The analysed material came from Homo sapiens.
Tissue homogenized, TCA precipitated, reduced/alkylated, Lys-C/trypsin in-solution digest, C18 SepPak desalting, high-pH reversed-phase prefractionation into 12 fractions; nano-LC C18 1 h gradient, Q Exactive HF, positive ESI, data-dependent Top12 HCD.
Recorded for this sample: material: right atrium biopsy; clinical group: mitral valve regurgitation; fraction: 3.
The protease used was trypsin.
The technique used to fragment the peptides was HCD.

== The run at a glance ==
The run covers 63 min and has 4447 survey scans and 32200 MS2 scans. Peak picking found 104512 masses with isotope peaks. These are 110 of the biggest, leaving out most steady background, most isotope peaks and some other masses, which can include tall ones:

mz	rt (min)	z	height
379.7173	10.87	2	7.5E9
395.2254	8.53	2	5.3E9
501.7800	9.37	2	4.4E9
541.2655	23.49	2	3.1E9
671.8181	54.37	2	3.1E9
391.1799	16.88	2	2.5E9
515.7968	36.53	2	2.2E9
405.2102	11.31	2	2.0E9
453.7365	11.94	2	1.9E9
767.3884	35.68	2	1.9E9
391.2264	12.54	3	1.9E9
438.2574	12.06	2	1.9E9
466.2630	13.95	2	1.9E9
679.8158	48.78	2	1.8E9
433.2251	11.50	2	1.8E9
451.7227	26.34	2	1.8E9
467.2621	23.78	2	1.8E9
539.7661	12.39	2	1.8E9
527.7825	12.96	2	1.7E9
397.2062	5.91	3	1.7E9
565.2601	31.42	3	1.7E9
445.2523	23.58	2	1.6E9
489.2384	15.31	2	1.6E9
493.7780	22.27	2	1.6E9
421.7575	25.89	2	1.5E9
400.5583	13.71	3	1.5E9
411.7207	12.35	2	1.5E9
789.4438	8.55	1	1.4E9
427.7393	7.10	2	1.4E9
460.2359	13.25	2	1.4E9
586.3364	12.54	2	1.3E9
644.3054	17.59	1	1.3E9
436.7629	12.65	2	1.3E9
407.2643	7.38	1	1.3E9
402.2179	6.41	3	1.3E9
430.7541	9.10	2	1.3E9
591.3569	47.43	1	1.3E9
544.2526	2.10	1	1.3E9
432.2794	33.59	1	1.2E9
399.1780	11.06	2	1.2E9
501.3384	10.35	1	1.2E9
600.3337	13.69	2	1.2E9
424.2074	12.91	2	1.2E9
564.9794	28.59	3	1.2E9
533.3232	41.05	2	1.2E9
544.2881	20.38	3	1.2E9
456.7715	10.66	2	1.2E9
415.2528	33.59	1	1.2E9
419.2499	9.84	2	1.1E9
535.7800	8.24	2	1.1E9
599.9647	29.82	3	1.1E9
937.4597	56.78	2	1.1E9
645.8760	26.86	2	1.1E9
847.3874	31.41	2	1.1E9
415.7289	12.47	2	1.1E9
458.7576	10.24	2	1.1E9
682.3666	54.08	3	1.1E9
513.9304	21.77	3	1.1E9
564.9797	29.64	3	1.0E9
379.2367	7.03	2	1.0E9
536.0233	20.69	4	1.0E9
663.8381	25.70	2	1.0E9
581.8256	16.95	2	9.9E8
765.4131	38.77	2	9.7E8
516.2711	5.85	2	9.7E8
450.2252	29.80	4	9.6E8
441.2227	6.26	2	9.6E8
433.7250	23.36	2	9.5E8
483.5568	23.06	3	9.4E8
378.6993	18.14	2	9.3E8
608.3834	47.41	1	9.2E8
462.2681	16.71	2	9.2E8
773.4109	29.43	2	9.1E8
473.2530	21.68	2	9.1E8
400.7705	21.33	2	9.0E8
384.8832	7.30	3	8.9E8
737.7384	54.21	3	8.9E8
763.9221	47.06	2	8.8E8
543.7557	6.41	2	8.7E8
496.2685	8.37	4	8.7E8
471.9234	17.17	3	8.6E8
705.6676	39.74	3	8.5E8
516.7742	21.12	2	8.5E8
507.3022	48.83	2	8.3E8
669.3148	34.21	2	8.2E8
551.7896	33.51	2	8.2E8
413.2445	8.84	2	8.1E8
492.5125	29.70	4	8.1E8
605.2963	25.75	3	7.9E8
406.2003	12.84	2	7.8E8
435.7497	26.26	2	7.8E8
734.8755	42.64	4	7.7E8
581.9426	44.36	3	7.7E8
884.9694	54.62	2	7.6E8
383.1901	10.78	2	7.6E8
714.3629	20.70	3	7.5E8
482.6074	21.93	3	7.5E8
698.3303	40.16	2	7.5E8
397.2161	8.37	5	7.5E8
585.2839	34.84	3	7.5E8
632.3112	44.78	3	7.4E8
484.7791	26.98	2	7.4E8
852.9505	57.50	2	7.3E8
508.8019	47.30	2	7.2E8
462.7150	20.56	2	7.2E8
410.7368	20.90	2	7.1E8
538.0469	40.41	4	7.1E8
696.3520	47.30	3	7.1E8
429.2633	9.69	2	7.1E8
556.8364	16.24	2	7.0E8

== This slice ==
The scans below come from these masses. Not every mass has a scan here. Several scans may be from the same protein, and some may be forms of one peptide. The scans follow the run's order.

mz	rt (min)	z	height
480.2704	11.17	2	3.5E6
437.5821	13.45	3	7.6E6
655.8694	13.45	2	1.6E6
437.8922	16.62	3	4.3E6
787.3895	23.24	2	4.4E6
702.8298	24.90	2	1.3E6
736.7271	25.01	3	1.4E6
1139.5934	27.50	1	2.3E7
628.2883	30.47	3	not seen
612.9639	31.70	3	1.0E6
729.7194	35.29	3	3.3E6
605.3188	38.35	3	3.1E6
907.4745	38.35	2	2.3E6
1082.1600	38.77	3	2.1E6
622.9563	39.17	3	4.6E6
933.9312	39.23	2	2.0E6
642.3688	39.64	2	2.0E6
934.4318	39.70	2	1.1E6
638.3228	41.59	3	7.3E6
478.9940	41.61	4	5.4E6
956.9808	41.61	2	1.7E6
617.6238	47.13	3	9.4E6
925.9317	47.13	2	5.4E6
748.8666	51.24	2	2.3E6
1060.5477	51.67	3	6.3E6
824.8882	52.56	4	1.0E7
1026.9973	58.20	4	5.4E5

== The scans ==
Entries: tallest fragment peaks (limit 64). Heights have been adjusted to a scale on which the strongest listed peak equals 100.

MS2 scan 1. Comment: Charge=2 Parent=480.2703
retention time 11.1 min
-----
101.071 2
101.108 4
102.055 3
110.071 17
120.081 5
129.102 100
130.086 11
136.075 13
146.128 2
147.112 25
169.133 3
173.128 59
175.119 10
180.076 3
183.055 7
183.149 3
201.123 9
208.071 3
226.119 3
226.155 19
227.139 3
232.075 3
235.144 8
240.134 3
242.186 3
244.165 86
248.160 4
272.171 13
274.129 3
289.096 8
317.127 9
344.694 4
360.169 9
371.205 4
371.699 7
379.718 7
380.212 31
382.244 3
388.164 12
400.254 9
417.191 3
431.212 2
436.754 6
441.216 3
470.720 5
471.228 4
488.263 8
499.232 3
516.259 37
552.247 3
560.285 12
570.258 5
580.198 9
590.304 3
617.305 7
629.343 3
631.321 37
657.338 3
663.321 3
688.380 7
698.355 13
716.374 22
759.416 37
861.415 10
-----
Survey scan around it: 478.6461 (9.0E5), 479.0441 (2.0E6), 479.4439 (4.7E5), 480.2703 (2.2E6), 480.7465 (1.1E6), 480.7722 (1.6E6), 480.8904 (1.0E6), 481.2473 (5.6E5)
Fragment annotation: 147.11 y1, 244.17 y2, 631.32 y6, 759.42 y7, 380.21 y7++, 436.75 y8++, 201.12 b2, 400.25 b4, 560.29 b5, 617.31 b6, 716.37 b7, 129.10 y1-H2O, 130.09 y1-NH3, 226.16 y2-H2O, 227.14 y2-NH3, 371.70 y7-NH3++, 382.24 b4-H2O, 173.13 a2, 688.38 a7, 232.08 int(AC(cam)), 242.19 int(LK), 289.10 int(AC(cam)G), 317.13 int(C(cam)GV), 360.17 int(KAC(cam)), 388.16 int(AC(cam)GV), 417.19 int(KAC(cam)G), 101.11 imm K
Ranking:
- SLKAC(cam)GVPK 99%
Probably co-isolated: VYKEMYK/2 at m/z 480.75, with 441.22 y3, 570.26 y4, 698.36 y5, 861.42 y6

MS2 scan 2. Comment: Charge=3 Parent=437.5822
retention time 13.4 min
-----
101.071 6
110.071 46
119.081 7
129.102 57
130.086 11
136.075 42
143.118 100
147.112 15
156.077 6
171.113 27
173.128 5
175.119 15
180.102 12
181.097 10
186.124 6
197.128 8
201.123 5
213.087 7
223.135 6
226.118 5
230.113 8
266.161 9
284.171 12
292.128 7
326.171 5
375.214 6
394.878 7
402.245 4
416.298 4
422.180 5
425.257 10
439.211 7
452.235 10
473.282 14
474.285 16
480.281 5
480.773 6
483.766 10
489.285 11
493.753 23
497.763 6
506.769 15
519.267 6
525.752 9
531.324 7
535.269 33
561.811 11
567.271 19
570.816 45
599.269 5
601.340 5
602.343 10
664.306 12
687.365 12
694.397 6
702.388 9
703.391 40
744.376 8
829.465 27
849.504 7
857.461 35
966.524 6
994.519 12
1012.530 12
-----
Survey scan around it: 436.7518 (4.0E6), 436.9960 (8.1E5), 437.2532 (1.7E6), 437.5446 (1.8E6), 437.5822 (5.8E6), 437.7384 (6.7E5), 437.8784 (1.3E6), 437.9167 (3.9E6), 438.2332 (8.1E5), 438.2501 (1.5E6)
Fragment annotation: 147.11 y1, 687.37 y6, 1012.53 y9, 506.77 y9++, 570.82 y10++, 171.11 b2, 129.10 y1-H2O, 130.09 y1-NH3, 186.12 y2-H2O, 994.52 y9-H2O, 497.76 y9-H2O++, 561.81 y10-H2O++, 143.12 a2, 326.17 int(PDL)
Ranking:
- VAKPDLPEEKGK 85%

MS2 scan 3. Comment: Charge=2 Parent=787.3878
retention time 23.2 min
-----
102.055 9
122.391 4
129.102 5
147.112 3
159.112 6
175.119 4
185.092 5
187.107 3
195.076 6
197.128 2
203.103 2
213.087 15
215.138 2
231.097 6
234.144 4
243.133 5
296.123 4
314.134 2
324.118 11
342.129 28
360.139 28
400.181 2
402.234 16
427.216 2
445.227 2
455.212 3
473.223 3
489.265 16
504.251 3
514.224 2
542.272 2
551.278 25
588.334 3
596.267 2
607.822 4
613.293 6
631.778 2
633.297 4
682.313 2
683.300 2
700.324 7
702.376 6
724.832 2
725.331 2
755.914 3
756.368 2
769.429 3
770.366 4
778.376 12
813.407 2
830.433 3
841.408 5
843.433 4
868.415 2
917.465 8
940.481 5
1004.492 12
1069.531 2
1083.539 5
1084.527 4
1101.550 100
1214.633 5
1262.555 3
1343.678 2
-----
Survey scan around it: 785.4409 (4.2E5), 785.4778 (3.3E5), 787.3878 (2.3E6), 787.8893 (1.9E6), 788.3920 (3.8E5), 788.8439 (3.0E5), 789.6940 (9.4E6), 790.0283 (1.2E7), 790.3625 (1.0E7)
Fragment annotation: 147.11 y1, 234.14 y2, 402.23 y4, 489.27 y5, 588.33 y6, 702.38 y7, 830.43 y8, 917.47 y9, 1004.49 y10, 1101.55 y11, 551.28 y11++, 1214.63 y12, 607.82 y12++, 1343.68 y13, 231.10 b2, 360.14 b3, 473.22 b4, 129.10 y1-H2O, 813.41 y8-NH3, 1083.54 y11-H2O, 1084.53 y11-NH3, 542.27 y11-H2O++, 213.09 b2-H2O, 342.13 b3-H2O, 455.21 b4-H2O, 102.06 a1, 203.10 a2, 445.23 a4, 778.38 prec-H2O++, 159.11 int(VS-CO), 185.09 int(PS), 187.11 int(VS), 215.14 int(EL-CO), 243.13 int(EL), 400.18 int(PSSQ), 427.22 int(ELPS), 514.22 int(PSSQN), 613.29 int(PSSQNV)
Ranking:
- ETELPSSQNVSPASK 99%

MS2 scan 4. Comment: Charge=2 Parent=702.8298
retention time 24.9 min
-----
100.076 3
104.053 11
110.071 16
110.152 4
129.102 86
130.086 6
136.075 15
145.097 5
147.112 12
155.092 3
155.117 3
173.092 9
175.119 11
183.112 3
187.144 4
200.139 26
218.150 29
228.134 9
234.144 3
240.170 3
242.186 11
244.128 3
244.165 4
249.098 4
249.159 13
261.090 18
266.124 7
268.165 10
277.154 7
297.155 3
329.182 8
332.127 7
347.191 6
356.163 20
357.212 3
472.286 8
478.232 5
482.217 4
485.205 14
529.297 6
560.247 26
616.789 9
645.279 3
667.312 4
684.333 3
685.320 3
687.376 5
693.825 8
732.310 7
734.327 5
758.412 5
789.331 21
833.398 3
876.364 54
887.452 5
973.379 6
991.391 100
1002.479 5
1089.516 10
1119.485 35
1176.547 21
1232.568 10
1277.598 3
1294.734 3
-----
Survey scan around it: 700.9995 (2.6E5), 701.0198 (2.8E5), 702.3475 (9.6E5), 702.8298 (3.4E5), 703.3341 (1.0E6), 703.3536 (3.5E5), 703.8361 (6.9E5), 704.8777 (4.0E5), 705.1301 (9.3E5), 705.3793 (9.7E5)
Fragment annotation: 175.12 y1, 482.22 y3, 645.28 y4, 732.31 y5, 789.33 y6, 876.36 y7, 991.39 y8, 1119.49 y9, 560.25 y9++, 1232.57 y10, 616.79 y10++, 667.31 y11++, 173.09 b2, 529.30 b5, 973.38 y8-H2O, 268.17 b3-H2O, 145.10 a2, 693.83 prec-H2O++, 242.19 int(LK), 244.13 int(KD), 357.21 int(LKD), 136.08 imm Y
Ranking:
- ATLKDSGSYFC(cam)R 99%

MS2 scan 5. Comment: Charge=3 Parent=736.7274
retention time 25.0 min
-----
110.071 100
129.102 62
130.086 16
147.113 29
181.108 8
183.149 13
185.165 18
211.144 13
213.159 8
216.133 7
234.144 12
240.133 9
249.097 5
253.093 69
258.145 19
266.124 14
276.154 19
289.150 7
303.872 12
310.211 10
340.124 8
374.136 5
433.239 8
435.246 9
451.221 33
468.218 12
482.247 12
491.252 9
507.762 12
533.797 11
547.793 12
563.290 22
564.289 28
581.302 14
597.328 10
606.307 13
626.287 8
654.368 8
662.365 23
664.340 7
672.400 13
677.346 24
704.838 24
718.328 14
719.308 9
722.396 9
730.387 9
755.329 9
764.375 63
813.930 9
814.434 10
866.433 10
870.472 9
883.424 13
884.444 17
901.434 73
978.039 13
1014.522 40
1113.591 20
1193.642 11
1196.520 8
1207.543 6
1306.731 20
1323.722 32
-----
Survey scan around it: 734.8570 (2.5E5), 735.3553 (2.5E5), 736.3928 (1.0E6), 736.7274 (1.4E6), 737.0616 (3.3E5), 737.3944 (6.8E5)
Fragment annotation: 147.11 y1, 276.15 y2, 606.31 y6, 677.35 y7, 764.38 y8, 901.43 y9, 451.22 y9++, 1014.52 y10, 507.76 y10++, 1113.59 y11, 1323.72 y13, 662.37 y13++, 813.93 y16++, 870.47 y17++, 978.04 y19++, 253.09 b2, 340.12 b3, 468.22 b4, 581.30 b5, 884.44 b8, 491.25 b9++, 547.79 b10++, 1193.64 b11, 597.33 b11++, 1306.73 b12, 722.40 b13++, 129.10 y1-H2O, 130.09 y1-NH3, 258.15 y2-H2O, 883.42 y9-H2O, 563.29 b5-H2O, 664.34 b6-H2O, 866.43 b8-H2O, 482.25 b9-H2O++, 730.39 prec-H2O+++, 183.15 int(PI-CO), 185.17 int(IV-CO), 211.14 int(PI), 213.16 int(IV), 216.13 int(SK), 310.21 int(PIV), 110.07 imm H, 564.29 b5-H2O M+1, 814.43 y16++ M+1
Ranking:
- HDSKITTTPIVLHSASSGVEK selected as M+1 99%

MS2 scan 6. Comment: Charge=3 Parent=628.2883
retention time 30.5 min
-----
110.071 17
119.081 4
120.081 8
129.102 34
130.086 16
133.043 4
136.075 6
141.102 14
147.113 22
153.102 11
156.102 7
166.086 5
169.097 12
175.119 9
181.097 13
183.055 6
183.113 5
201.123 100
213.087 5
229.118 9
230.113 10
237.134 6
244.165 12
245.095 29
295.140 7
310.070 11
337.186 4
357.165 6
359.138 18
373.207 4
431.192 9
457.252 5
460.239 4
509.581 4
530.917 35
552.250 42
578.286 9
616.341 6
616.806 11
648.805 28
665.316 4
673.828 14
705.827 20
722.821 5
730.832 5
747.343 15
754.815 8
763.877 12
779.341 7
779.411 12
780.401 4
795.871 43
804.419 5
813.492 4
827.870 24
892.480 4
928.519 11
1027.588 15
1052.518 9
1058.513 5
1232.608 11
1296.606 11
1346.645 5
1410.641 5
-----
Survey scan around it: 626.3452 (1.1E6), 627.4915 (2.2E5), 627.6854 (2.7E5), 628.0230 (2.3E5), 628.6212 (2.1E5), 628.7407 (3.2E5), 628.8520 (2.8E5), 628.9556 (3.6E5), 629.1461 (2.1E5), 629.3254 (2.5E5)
Fragment annotation: 147.11 y1, 373.21 y3, 460.24 y4, 616.34 y5, 779.41 y6, 892.48 y7, 1052.52 y8, 1296.61 y10, 648.81 y10++, 1410.64 y11, 705.83 y11++, 779.34 y12++, 827.87 y13++, 552.25 y13+++, 229.12 b2, 129.10 y1-H2O, 130.09 y1-NH3, 1232.61 y10-CH4SO, 616.81 y10-CH4SO++, 1346.65 y11-CH4SO, 673.83 y11-CH4SO++, 747.34 y12-CH4SO++, 795.87 y13-CH4SO++, 201.12 a2, 359.14 int(PM(ox)N), 133.04 imm C(cam), 136.08 imm Y
Ranking:
- DIPM(ox)NPM(ox)C(cam)IYRSPEK 99%

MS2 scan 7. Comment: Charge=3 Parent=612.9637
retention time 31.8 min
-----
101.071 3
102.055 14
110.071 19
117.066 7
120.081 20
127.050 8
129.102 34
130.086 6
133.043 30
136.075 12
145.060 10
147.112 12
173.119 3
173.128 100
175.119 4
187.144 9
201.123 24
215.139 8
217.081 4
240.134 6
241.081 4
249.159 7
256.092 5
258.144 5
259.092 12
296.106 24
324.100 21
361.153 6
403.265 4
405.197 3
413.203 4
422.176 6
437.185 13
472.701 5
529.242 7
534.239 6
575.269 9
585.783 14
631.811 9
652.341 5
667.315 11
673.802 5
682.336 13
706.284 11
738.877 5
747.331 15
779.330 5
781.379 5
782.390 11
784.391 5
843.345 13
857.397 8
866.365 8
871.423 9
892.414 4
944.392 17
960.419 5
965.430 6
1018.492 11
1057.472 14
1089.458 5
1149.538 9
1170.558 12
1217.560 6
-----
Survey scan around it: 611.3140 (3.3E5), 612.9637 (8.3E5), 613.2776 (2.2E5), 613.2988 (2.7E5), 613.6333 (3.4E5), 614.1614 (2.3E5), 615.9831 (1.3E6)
Fragment annotation: 147.11 y1, 403.27 y3, 784.39 y6, 871.42 y7, 1018.49 y8, 1149.54 y9, 631.81 y10++, 682.34 y11++, 738.88 y12++, 782.39 y13++, 145.06 b2, 575.27 b6, 129.10 y1-H2O, 130.09 y1-NH3, 127.05 b2-H2O, 256.09 b3-H2O, 117.07 a2, 101.07 imm Q, 102.06 imm E, 110.07 imm H, 120.08 imm F
Ranking:
- GSESLTLMFSHEDQKK 99%

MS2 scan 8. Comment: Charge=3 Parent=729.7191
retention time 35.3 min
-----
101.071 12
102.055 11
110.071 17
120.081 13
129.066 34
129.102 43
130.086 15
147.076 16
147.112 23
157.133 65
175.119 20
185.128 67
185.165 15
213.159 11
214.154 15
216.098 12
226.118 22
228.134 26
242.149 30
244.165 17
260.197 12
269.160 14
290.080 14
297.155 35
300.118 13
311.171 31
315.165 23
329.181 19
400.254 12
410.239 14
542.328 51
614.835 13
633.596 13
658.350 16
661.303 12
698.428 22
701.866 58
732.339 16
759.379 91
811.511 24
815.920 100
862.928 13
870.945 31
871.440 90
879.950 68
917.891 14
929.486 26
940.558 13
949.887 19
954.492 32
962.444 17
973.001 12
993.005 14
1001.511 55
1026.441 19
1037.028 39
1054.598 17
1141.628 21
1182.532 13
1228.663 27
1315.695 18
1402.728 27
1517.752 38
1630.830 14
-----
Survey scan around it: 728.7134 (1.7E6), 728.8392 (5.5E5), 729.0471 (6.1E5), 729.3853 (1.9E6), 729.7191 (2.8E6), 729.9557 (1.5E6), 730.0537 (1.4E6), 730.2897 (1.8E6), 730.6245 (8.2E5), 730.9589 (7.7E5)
Fragment annotation: 147.11 y1, 260.20 y2, 542.33 y5, 698.43 y6, 811.51 y7, 940.56 y8, 1054.60 y9, 1141.63 y10, 1228.66 y11, 614.84 y11++, 1315.70 y12, 658.35 y12++, 1402.73 y13, 701.87 y13++, 1517.75 y14, 759.38 y14++, 1630.83 y15, 815.92 y15++, 879.95 y16++, 929.49 y17++, 973.00 y18++, 1001.51 y19++, 1037.03 y20++, 185.13 b2, 242.15 b3, 329.18 b4, 129.10 y1-H2O, 130.09 y1-NH3, 870.95 y16-H2O++, 993.01 y19-NH3++, 311.17 b4-H2O, 410.24 b5-H2O, 862.93 b17-NH3++, 157.13 a2, 214.15 a3, 129.07 int(AG), 216.10 int(AGS), 228.13 int(VQ), 297.16 int(SVQ-H2O), 315.17 int(SVQ), 101.07 imm Q, 102.06 imm E, 871.44 y16-H2O++ M+1
Ranking:
- IAGSVQLDSSSSNELRPGQLK selected as M+1 99%

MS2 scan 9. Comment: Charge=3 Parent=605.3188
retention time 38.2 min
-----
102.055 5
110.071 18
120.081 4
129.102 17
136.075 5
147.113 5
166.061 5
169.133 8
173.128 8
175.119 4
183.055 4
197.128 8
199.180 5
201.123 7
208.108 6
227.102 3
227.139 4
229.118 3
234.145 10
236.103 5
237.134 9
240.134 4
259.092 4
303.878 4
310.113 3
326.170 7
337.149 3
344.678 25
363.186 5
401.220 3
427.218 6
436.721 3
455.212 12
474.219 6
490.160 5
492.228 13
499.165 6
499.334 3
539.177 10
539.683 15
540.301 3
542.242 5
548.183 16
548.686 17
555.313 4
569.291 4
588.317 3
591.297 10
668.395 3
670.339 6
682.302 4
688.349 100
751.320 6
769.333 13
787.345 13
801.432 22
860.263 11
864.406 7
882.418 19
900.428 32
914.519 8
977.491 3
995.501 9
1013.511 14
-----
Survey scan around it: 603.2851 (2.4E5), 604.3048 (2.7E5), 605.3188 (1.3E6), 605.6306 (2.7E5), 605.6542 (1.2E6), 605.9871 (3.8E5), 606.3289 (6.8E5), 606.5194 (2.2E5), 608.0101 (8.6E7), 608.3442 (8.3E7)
Fragment annotation: 147.11 y1, 234.15 y2, 363.19 y3, 492.23 y4, 591.30 y5, 688.35 y6, 344.68 y6++, 801.43 y7, 401.22 y7++, 914.52 y8, 474.22 b4, 787.35 b7, 900.43 b8, 1013.51 b9, 129.10 y1-H2O, 670.34 y6-H2O, 682.30 b6-H2O, 769.33 b7-H2O, 882.42 b8-H2O, 995.50 b9-H2O, 102.06 a1, 169.13 int(PV-CO), 173.13 int(SI-CO), 197.13 int(PV), 201.12 int(SI), 227.10 int(PE), 229.12 int(VE), 259.09 int(EE), 326.17 int(PVE), 427.22 int(PESI), 455.21 int(PVEE), 540.30 int(PESII), 542.24 int(PVEES)
Ranking:
- ESEKPESIILPVEESK 99%

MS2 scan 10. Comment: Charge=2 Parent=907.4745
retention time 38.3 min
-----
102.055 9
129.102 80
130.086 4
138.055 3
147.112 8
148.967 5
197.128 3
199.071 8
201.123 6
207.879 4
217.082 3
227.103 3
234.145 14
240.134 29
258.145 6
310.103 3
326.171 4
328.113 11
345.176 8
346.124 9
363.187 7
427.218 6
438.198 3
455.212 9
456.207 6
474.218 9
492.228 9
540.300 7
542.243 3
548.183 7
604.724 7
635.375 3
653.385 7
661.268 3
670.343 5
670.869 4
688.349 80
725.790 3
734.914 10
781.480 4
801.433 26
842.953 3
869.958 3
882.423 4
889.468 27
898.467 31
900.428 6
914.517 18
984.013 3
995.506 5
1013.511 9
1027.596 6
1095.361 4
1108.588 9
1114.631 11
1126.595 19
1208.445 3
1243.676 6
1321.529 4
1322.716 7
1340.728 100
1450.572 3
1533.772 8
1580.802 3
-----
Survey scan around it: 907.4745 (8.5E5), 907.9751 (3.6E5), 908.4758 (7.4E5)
The same neutral mass as scan 9, in a different charge state and at about the same time. Recurring here: that scan's b9, y1, y2, y3, y4, y6, y7 and y8.
Fragment annotation: 147.11 y1, 234.15 y2, 363.19 y3, 492.23 y4, 688.35 y6, 801.43 y7, 914.52 y8, 1027.60 y9, 1114.63 y10, 1243.68 y11, 1340.73 y12, 670.87 y12++, 734.91 y13++, 842.95 y15++, 217.08 b2, 346.12 b3, 474.22 b4, 900.43 b8, 1013.51 b9, 1126.60 b10, 1322.72 b12, 1580.80 b14, 129.10 y1-H2O, 130.09 y1-NH3, 345.18 y3-H2O, 670.34 y6-H2O, 199.07 b2-H2O, 328.11 b3-H2O, 456.21 b4-H2O, 882.42 b8-H2O, 995.51 b9-H2O, 1108.59 b10-H2O, 102.06 a1, 898.47 prec-H2O++, 197.13 int(PV), 201.12 int(SI), 227.10 int(PE), 240.13 int(EK-H2O), 258.15 int(EK), 326.17 int(PVE), 427.22 int(PESI), 455.21 int(PVEE), 540.30 int(PESII), 542.24 int(PVEES), 653.39 int(PESIIL)
Ranking:
- ESEKPESIILPVEESK 99%

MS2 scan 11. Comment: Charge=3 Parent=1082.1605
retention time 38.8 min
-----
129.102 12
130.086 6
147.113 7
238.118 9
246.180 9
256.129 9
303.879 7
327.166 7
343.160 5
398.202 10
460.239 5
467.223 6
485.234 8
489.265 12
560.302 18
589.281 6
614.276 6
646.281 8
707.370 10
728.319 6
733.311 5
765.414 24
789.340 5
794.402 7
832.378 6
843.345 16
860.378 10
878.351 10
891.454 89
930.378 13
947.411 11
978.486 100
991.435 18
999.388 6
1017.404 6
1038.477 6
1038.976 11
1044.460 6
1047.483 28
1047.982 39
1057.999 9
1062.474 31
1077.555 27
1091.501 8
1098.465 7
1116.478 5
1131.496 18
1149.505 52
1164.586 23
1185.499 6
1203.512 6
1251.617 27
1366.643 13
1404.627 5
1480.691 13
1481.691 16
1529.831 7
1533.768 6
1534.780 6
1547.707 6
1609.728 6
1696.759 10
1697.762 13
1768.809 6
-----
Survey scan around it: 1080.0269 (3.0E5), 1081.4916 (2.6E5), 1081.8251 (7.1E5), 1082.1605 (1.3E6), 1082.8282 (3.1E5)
Fragment annotation: 147.11 y1, 246.18 y2, 489.27 y4, 560.30 y5, 707.37 y6, 794.40 y7, 891.45 y8, 978.49 y9, 1077.56 y10, 1164.59 y11, 1251.62 y12, 1366.64 y13, 1480.69 y14, 1609.73 y15, 1696.76 y16, 1047.48 y21++, 460.24 b4, 589.28 b5, 878.35 b7, 991.44 b8, 1062.47 b9, 1149.51 b10, 1404.63 b13, 129.10 y1-H2O, 130.09 y1-NH3, 1038.48 y21-H2O++, 1038.98 y21-NH3++, 1044.46 b9-H2O, 1131.50 b10-H2O, 238.12 int(ASP-H2O), 256.13 int(ASP), 327.17 int(PGTA), 343.16 int(NEV), 398.20 int(PGTAA), 485.23 int(PGTAAS), 646.28 int(PSFANE), 1047.98 y21++ M+1, 1481.69 y14 M+1, 1697.76 y16 M+1
Ranking:
- TTKEEC(cam)ELASPGTAASENDSSVSPSFANEVK selected as M+2 99%

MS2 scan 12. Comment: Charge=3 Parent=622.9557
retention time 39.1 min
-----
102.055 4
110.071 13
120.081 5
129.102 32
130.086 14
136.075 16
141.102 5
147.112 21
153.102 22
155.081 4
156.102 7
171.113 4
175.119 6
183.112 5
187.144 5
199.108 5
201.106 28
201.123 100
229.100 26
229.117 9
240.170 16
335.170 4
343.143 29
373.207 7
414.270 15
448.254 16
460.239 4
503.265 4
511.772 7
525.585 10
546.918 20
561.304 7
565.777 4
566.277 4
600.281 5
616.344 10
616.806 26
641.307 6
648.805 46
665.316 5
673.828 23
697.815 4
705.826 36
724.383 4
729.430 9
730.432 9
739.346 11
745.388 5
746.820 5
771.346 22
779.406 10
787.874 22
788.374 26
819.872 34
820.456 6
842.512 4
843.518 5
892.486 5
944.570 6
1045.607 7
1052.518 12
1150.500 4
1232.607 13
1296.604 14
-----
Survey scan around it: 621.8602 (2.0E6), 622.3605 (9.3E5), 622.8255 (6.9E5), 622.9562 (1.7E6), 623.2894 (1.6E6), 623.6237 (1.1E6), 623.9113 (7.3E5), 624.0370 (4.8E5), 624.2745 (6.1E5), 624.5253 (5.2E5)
Against scan 6, this peptide measures about 16.00 Da lighter. Shared peaks include scan 6's y4, y5, y6, y7, y8, y10, y10++ and y11++. Shifted by that mass, divided by the ion's charge: scan 6's y12++ to 771.35, y13++ to 819.87, y13+++ to 546.92.
Fragment annotation: 147.11 y1, 373.21 y3, 460.24 y4, 616.34 y5, 779.41 y6, 892.49 y7, 1052.52 y8, 600.28 y9++, 1296.60 y10, 648.81 y10++, 705.83 y11++, 771.35 y12++, 819.87 y13++, 546.92 y13+++, 229.12 b2, 129.10 y1-H2O, 130.09 y1-NH3, 1232.61 y10-CH4SO, 616.81 y10-CH4SO++, 673.83 y11-CH4SO++, 739.35 y12-CH4SO++, 787.87 y13-CH4SO++, 201.12 a2, 201.11 int(PM-CO), 229.10 int(PM), 343.14 int(PMN), 102.06 imm E, 136.08 imm Y, 788.37 y13-CH4SO++ M+1
Ranking:
- DIPMNPM(ox)C(cam)IYRSPEK 99%

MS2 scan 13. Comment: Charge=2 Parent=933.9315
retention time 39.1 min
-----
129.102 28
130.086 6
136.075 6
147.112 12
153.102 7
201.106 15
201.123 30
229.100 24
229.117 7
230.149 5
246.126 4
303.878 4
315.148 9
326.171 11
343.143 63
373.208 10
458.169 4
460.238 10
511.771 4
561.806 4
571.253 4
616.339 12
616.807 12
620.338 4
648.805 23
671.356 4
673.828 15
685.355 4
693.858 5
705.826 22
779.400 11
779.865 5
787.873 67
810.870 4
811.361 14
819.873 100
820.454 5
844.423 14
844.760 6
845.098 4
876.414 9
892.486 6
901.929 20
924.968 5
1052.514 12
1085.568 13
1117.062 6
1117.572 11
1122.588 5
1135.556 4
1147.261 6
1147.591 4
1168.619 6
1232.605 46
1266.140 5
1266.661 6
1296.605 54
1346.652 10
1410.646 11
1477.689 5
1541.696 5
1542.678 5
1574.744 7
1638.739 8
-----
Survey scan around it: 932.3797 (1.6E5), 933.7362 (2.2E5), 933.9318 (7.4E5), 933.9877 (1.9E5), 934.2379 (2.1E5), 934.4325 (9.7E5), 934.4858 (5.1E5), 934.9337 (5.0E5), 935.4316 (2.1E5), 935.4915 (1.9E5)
The same neutral mass as scan 12, at another charge and at about the same time. Recurring here: scan 12's y5, y6, y7, y8, y10, y10++, y11++ and y13++.
Fragment annotation: 147.11 y1, 373.21 y3, 460.24 y4, 616.34 y5, 779.40 y6, 892.49 y7, 1052.51 y8, 1296.61 y10, 648.81 y10++, 1410.65 y11, 705.83 y11++, 1541.70 y12, 1638.74 y13, 819.87 y13++, 876.41 y14++, 229.12 b2, 326.17 b3, 571.25 b5, 129.10 y1-H2O, 130.09 y1-NH3, 1135.56 y9-CH4SO, 1232.61 y10-CH4SO, 616.81 y10-CH4SO++, 1346.65 y11-CH4SO, 673.83 y11-CH4SO++, 1477.69 y12-CH4SO, 1574.74 y13-CH4SO, 787.87 y13-CH4SO++, 810.87 y13-H2O++, 811.36 y13-NH3++, 201.12 a2, 901.93 prec-CH4SO++, 201.11 int(PM-CO), 229.10 int(PM), 343.14 int(PMN), 136.08 imm Y
Ranking:
- DIPMNPM(ox)C(cam)IYRSPEK 99%

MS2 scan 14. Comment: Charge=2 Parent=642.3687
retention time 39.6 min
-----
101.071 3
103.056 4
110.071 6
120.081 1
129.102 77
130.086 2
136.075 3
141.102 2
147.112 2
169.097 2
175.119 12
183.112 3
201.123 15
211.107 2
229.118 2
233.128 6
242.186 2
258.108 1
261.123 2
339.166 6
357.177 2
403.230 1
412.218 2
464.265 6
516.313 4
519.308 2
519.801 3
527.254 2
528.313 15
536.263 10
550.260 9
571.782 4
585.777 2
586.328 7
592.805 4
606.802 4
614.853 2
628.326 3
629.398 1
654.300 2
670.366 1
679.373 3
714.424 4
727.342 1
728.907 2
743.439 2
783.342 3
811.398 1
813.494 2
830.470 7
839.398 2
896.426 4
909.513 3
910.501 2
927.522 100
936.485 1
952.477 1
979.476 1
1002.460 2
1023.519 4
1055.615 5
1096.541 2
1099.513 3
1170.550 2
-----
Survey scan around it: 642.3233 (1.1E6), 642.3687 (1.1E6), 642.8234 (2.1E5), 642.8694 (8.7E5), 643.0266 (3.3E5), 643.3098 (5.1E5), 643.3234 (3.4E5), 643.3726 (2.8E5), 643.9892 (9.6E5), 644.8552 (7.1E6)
Fragment annotation: 175.12 y1, 403.23 y3, 516.31 y4, 629.40 y5, 743.44 y6, 830.47 y7, 927.52 y8, 464.27 y8++, 1055.62 y9, 528.31 y9++, 229.12 b2, 909.51 y8-H2O, 910.50 y8-NH3, 519.31 y9-H2O++, 519.80 y9-NH3++, 211.11 b2-H2O, 201.12 a2, 242.19 int(IK), 412.22 int(PSNI)
Ranking:
- DIKPSNILLDR 99%

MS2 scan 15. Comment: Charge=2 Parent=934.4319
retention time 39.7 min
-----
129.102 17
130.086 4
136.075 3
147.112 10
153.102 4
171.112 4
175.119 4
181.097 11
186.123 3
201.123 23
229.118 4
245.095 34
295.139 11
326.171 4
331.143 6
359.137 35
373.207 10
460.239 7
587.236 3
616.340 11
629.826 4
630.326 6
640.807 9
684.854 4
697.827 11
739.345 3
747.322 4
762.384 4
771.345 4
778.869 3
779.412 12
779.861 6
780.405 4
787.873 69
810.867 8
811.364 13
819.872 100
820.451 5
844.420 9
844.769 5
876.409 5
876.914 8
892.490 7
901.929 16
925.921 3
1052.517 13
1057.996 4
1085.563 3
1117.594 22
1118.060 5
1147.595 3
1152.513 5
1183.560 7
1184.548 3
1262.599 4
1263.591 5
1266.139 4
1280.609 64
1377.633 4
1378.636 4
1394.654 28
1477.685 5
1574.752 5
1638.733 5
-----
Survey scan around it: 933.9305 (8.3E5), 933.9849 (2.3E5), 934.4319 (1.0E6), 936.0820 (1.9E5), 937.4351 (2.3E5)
Fragment annotation: 147.11 y1, 373.21 y3, 460.24 y4, 616.34 y5, 779.41 y6, 892.49 y7, 1052.52 y8, 1183.56 y9, 1280.61 y10, 640.81 y10++, 1394.65 y11, 697.83 y11++, 771.35 y12++, 1638.73 y13, 819.87 y13++, 876.41 y14++, 229.12 b2, 326.17 b3, 129.10 y1-H2O, 130.09 y1-NH3, 762.38 y6-NH3, 1262.60 y10-H2O, 1263.59 y10-NH3, 1377.63 y11-NH3, 1477.69 y12-CH4SO, 739.35 y12-CH4SO++, 787.87 y13-CH4SO++, 810.87 y13-H2O++, 811.36 y13-NH3++, 844.42 y14-CH4SO++, 201.12 a2, 901.93 prec-CH4SO++, 245.10 int(PM(ox)), 359.14 int(PM(ox)N), 136.08 imm Y, 876.91 y14++ M+1, 1378.64 y11-NH3 M+1
Ranking:
- DIPM(ox)NPMC(cam)IYRSPEK selected as M+1 99%

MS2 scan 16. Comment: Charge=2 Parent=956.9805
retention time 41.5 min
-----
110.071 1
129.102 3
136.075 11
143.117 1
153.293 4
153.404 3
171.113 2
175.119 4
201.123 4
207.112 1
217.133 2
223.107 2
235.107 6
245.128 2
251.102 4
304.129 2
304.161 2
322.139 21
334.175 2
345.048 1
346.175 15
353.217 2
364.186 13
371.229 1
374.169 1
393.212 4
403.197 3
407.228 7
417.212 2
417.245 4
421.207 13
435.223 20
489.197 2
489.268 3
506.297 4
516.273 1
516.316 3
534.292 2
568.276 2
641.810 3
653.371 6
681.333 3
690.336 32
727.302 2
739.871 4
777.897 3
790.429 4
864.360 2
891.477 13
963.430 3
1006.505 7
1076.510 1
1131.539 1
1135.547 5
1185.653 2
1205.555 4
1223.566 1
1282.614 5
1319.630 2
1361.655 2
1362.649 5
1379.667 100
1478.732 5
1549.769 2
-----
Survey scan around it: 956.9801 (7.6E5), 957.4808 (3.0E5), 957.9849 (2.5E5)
Fragment annotation: 175.12 y1, 304.16 y2, 417.25 y3, 516.32 y4, 653.37 y5, 790.43 y6, 891.48 y7, 1006.51 y8, 1135.55 y9, 568.28 y9++, 1282.61 y10, 641.81 y10++, 1379.67 y11, 690.34 y11++, 1478.73 y12, 739.87 y12++, 1549.77 y13, 201.12 b2, 364.19 b3, 435.22 b4, 534.29 b5, 1361.66 y11-H2O, 1362.65 y11-NH3, 681.33 y11-H2O++, 346.18 b3-H2O, 417.21 b4-H2O, 407.23 a4, 506.30 a5, 143.12 int(AV-CO), 171.11 int(AV), 207.11 int(YA-CO), 217.13 int(PF-CO), 223.11 int(SY-CO), 235.11 int(YA), 245.13 int(PF), 251.10 int(SY), 304.13 int(SYA-H2O), 322.14 int(SYA), 334.18 int(YAV), 374.17 int(PFE), 421.21 int(SYAV), 489.20 int(PFED), 727.30 int(PFEDTH), 110.07 imm H, 136.08 imm Y
Ranking:
- ISYAVPFEDTHHVLER 99%

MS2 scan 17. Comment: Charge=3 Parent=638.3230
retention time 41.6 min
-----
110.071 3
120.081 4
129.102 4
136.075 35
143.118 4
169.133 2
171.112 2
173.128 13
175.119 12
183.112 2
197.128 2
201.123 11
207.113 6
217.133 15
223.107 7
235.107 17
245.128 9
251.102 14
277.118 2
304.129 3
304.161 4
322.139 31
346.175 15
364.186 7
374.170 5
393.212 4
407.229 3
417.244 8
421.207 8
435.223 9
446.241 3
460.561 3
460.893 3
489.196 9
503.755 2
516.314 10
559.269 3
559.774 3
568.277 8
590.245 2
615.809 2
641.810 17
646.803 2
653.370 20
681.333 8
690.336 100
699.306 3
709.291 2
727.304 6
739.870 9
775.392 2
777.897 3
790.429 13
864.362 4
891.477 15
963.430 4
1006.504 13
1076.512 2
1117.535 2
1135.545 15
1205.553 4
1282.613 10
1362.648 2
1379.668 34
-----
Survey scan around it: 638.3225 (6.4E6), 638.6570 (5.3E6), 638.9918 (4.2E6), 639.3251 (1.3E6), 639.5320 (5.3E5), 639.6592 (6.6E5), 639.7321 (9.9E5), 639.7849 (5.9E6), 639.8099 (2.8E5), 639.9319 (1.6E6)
Same neutral mass as scan 16, at another charge and at about the same time. Shared peaks include scan 16's y8, y9, y9++, y10, y10++, y11, y11++ and y12++.
Fragment annotation: 175.12 y1, 304.16 y2, 417.24 y3, 516.31 y4, 653.37 y5, 790.43 y6, 891.48 y7, 446.24 y7++, 1006.50 y8, 503.76 y8++, 1135.55 y9, 568.28 y9++, 1282.61 y10, 641.81 y10++, 1379.67 y11, 690.34 y11++, 739.87 y12++, 775.39 y13++, 201.12 b2, 364.19 b3, 435.22 b4, 1117.54 y9-H2O, 559.27 y9-H2O++, 1362.65 y11-NH3, 681.33 y11-H2O++, 183.11 b2-H2O, 346.18 b3-H2O, 173.13 a2, 407.23 a4, 143.12 int(AV-CO), 169.13 int(VP-CO), 171.11 int(AV), 197.13 int(VP), 207.11 int(YA-CO), 217.13 int(PF-CO), 223.11 int(SY-CO), 235.11 int(YA), 245.13 int(PF), 251.10 int(SY), 277.12 int(FE), 304.13 int(SYA-H2O), 322.14 int(SYA), 374.17 int(PFE), 421.21 int(SYAV), 489.20 int(PFED), 590.25 int(PFEDT), 727.30 int(PFEDTH), 110.07 imm H, 120.08 imm F, 136.08 imm Y, 559.77 y9-H2O++ M+1
Ranking:
- ISYAVPFEDTHHVLER 99%

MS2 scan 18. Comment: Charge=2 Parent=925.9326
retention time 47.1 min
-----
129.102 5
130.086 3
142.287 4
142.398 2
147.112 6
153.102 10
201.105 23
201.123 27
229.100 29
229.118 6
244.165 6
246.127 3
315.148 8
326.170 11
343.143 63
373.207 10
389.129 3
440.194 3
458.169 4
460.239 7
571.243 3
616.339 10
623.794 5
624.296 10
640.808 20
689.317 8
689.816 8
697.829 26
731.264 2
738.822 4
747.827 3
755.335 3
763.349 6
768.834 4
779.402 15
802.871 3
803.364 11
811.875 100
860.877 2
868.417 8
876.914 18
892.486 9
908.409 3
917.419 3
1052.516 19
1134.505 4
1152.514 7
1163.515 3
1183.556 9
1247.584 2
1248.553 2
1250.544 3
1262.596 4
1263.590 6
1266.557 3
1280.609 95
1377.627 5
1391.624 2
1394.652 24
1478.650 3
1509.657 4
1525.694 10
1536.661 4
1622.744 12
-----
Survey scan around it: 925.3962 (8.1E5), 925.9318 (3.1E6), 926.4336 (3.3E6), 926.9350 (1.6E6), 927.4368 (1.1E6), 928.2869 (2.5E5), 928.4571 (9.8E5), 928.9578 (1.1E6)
Against scan 12, this peptide measures about 15.99 Da lighter. Recurring here: scan 12's b2, y1, y3, y4, y5, y6, y7 and y8. Moved by the same mass, divided by the ion's charge: scan 12's y10 to 1280.61, y10++ to 640.81, y11++ to 697.83, y12++ to 763.35, y13++ to 811.88.
Fragment annotation: 147.11 y1, 373.21 y3, 460.24 y4, 616.34 y5, 779.40 y6, 892.49 y7, 1052.52 y8, 1183.56 y9, 1280.61 y10, 640.81 y10++, 1394.65 y11, 697.83 y11++, 1525.69 y12, 763.35 y12++, 1622.74 y13, 811.88 y13++, 868.42 y14++, 229.12 b2, 326.17 b3, 1391.62 b11, 1478.65 b12, 129.10 y1-H2O, 130.09 y1-NH3, 1262.60 y10-H2O, 1263.59 y10-NH3, 1377.63 y11-NH3, 689.32 y11-NH3++, 802.87 y13-H2O++, 803.36 y13-NH3++, 201.12 a2, 917.42 prec-NH3++, 201.11 int(PM-CO), 229.10 int(PM), 343.14 int(PMN), 389.13 int(PMC(cam)), 440.19 int(PMNP), 731.26 int(PMNPMC(cam)), 689.82 y11-NH3++ M+1
Ranking:
- DIPMNPMC(cam)IYRSPEK 99%

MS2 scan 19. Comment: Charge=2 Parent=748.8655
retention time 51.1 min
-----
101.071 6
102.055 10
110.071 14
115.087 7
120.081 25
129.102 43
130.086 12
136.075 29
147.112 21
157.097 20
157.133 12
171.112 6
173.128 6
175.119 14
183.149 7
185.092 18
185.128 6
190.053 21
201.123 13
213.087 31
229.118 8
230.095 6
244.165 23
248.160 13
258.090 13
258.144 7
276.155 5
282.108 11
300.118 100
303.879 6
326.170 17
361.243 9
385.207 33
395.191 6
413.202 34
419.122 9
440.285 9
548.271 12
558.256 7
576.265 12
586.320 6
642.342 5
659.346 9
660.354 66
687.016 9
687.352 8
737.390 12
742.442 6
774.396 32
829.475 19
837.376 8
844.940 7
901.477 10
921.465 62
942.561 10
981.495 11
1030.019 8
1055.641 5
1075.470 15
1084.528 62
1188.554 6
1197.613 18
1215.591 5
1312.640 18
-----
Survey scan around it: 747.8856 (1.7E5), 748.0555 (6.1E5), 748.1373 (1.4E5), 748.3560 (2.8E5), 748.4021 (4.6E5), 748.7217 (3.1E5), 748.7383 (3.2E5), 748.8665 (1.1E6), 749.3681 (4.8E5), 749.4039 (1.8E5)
Fragment annotation: 147.11 y1, 248.16 y2, 361.24 y3, 660.35 y6, 774.40 y7, 921.47 y8, 1084.53 y9, 1197.61 y10, 1312.64 y11, 185.09 b2, 300.12 b3, 413.20 b4, 576.27 b5, 837.38 b7, 129.10 y1-H2O, 130.09 y1-NH3, 642.34 y6-H2O, 282.11 b3-H2O, 395.19 b4-H2O, 558.26 b5-H2O, 157.10 a2, 385.21 a4, 548.27 a5, 201.12 int(DL-CO), 213.09 int(PD), 229.12 int(DL), 326.17 int(PDL), 120.08 imm F, 136.08 imm Y
Ranking:
- SPDLYFNPSDITK 99%

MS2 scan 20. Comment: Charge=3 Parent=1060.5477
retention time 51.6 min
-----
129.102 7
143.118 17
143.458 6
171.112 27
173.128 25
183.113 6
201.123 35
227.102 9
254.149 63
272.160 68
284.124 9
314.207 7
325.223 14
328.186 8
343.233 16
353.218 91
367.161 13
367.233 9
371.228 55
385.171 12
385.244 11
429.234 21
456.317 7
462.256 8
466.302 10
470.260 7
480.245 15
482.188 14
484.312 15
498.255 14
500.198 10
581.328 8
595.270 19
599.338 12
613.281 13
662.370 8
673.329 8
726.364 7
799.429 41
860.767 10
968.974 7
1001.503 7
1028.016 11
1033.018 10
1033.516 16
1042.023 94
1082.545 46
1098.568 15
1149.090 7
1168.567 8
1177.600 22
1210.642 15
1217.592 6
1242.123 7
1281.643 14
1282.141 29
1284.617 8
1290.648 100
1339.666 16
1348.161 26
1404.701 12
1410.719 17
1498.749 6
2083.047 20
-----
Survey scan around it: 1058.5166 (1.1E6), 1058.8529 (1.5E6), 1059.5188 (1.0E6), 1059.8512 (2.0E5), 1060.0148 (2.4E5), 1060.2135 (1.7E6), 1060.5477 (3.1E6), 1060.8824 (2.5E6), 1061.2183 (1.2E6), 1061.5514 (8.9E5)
Fragment annotation: 462.26 y4, 662.37 y6, 799.43 y7, 1082.55 y10, 1210.64 y11, 1410.72 y13, 2083.05 y19, 1042.02 y19++, 1098.57 y20++, 1149.09 y21++, 1177.60 y22++, 1242.12 y23++, 1290.65 y24++, 1348.16 y25++, 1404.70 y26++, 171.11 b2, 272.16 b3, 371.23 b4, 484.31 b5, 599.34 b6, 129.10 y1-H2O, 1033.02 y19-H2O++, 1033.52 y19-NH3++, 1281.64 y24-H2O++, 1282.14 y24-NH3++, 254.15 b3-H2O, 353.22 b4-H2O, 466.30 b5-H2O, 581.33 b6-H2O, 143.12 a2, 343.23 a4, 456.32 a5, 173.13 int(VT-CO), 183.11 int(VT-H2O), 201.12 int(VT), 227.10 int(PE), 284.12 int(PEG), 314.21 int(TVI), 328.19 int(VID), 385.17 int(PEGT), 429.23 int(TVID), 498.26 int(PEGTI), 673.33 int(PTNFNV)
Ranking:
- AVTVIDPEGTIPTNFNVAEKPADHSLSEVK selected as M+1 99%

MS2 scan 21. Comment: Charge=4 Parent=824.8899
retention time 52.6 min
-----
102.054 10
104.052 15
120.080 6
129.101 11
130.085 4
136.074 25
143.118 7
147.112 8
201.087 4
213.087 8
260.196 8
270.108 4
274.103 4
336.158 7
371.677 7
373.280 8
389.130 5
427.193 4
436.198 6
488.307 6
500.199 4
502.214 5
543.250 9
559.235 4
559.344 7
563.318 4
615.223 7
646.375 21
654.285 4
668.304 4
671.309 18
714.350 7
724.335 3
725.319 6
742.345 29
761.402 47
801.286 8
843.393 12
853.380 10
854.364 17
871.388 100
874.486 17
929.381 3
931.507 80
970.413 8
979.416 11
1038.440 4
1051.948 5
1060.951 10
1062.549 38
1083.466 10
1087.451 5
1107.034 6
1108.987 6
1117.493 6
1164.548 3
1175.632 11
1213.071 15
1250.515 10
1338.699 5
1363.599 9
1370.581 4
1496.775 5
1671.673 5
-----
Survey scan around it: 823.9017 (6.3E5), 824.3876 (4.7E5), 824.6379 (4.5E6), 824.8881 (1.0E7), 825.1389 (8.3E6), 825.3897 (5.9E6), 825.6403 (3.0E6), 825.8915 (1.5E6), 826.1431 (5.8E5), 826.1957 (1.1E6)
Fragment annotation: 147.11 y1, 260.20 y2, 543.25 b4, 671.31 b5, 336.16 b5++, 742.35 b6, 371.68 b6++, 871.39 b7, 436.20 b7++, 1083.47 b9, 1370.58 b12, 129.10 y1-H2O, 130.09 y1-NH3, 654.29 b5-NH3, 724.34 b6-H2O, 725.32 b6-NH3, 853.38 b7-H2O, 854.36 b7-NH3, 427.19 b7-H2O++, 714.35 a6, 843.39 a7, 270.11 int(PDG), 274.10 int(DGT), 500.20 int(PDGTE), 102.05 imm E, 104.05 imm M, 136.07 imm Y
Ranking:
- QREEQAEPDGTEVADKAGYLM(ox)GLNSAEMLK 70%
- QREEQAEPDGTEVADKAGYLMGLNSAEM(ox)LK 20%
The doubt is over which residue is modified.

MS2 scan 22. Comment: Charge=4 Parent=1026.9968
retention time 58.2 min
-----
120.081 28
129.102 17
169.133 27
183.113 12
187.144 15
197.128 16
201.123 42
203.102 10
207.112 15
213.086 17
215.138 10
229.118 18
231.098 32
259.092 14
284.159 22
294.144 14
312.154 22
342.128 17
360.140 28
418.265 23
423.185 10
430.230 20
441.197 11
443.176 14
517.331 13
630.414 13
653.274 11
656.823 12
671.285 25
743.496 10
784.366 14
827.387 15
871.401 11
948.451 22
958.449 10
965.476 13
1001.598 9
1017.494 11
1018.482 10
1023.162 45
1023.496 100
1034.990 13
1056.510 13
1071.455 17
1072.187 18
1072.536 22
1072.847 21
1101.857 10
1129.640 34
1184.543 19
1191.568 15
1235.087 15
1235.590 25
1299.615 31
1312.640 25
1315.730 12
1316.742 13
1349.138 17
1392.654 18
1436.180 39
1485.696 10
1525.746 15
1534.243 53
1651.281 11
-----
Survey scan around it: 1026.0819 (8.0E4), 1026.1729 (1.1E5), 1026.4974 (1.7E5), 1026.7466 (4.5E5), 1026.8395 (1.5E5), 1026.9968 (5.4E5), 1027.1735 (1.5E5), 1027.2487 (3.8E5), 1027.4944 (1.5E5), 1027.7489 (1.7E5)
Fragment annotation: 430.23 y4, 827.39 y7, 1071.46 y9, 1184.54 y10, 1312.64 y11, 656.82 y11++, 1034.99 y17++, 1191.57 y20++, 1235.09 y21++, 1299.62 y22++, 1349.14 y23++, 1392.65 y24++, 1436.18 y25++, 1485.70 y26++, 1534.24 y27++, 1023.16 y27+++, 1072.19 y28+++, 1651.28 y29++, 229.12 b2, 129.10 y1-H2O, 1525.75 y27-NH3++, 312.15 b3-H2O, 441.20 b4-H2O, 671.29 b6-H2O, 784.37 b7-H2O, 871.40 b8-H2O, 1018.48 b9-H2O, 201.12 a2, 169.13 int(PV-CO), 187.14 int(TI-CO), 197.13 int(PV), 203.10 int(TE-CO), 213.09 int(TE-H2O), 215.14 int(TI), 231.10 int(TE), 259.09 int(EE), 284.16 int(PVS), 342.13 int(TEE-H2O), 360.14 int(TEE), 120.08 imm F, 1023.50 y27+++ M+1, 1235.59 y21++ M+1
Ranking:
- EVTEETISFPVSSVESALEHEYDLVKLDESFYGPEK selected as M+2 90%

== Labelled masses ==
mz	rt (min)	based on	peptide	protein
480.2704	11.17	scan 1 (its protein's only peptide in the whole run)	SLKAC(cam)GVPK	SIAE (rests on one peptide)
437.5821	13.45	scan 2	VAKPDLPEEKGK	CMYA5
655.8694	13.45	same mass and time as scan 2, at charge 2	VAKPDLPEEKGK	CMYA5
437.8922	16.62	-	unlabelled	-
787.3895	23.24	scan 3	ETELPSSQNVSPASK	CMYA5
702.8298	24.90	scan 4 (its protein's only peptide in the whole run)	ATLKDSGSYFC(cam)R	FCGR3B (or a close relative) (rests on one peptide)
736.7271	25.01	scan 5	HDSKITTTPIVLHSASSGVEK selected as M+1	CMYA5
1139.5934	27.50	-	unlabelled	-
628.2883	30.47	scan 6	DIPM(ox)NPM(ox)C(cam)IYRSPEK	SERPINC1
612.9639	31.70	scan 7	GSESLTLMFSHEDQKK	CMYA5
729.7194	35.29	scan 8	IAGSVQLDSSSSNELRPGQLK selected as M+1	CMYA5
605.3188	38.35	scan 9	ESEKPESIILPVEESK	CMYA5
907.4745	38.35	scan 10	ESEKPESIILPVEESK	CMYA5
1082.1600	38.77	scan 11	TTKEEC(cam)ELASPGTAASENDSSVSPSFANEVK selected as M+2	CMYA5
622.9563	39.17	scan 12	DIPMNPM(ox)C(cam)IYRSPEK	SERPINC1
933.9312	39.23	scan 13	DIPMNPM(ox)C(cam)IYRSPEK	SERPINC1
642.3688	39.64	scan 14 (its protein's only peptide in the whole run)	DIKPSNILLDR	MAP2K4 (rests on one peptide)
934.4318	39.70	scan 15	DIPM(ox)NPMC(cam)IYRSPEK selected as M+1	SERPINC1
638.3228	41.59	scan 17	ISYAVPFEDTHHVLER	CMYA5
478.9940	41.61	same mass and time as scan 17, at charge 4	ISYAVPFEDTHHVLER	CMYA5
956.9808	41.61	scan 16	ISYAVPFEDTHHVLER	CMYA5
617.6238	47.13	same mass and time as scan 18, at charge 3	DIPMNPMC(cam)IYRSPEK	SERPINC1
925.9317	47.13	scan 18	DIPMNPMC(cam)IYRSPEK	SERPINC1
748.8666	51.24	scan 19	SPDLYFNPSDITK	TTN
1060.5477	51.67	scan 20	AVTVIDPEGTIPTNFNVAEKPADHSLSEVK selected as M+1	CMYA5
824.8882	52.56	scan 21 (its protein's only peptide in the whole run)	QREEQAEPDGTEVADKAGYLM(ox)GLNSAEMLK (site uncertain)	MYH13 (rests on one peptide)
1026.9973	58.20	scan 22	EVTEETISFPVSSVESALEHEYDLVKLDESFYGPEK selected as M+2	CMYA5

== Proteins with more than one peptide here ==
- Scans 2, 3, 5, 7, 8, 9, 10, 11, 16, 17, 20 and 22: 10 peptides of Cardiomyopathy-associated protein 5 (CMYA5, Q8N3K9). These scans cover residues 310-325, 393-423, 1305-1325, 1541-1555, 1910-1930, 2161-2172, 2213-2242, 2403-2418, 3085-3120 and 3336-3351 of its 4069 residues.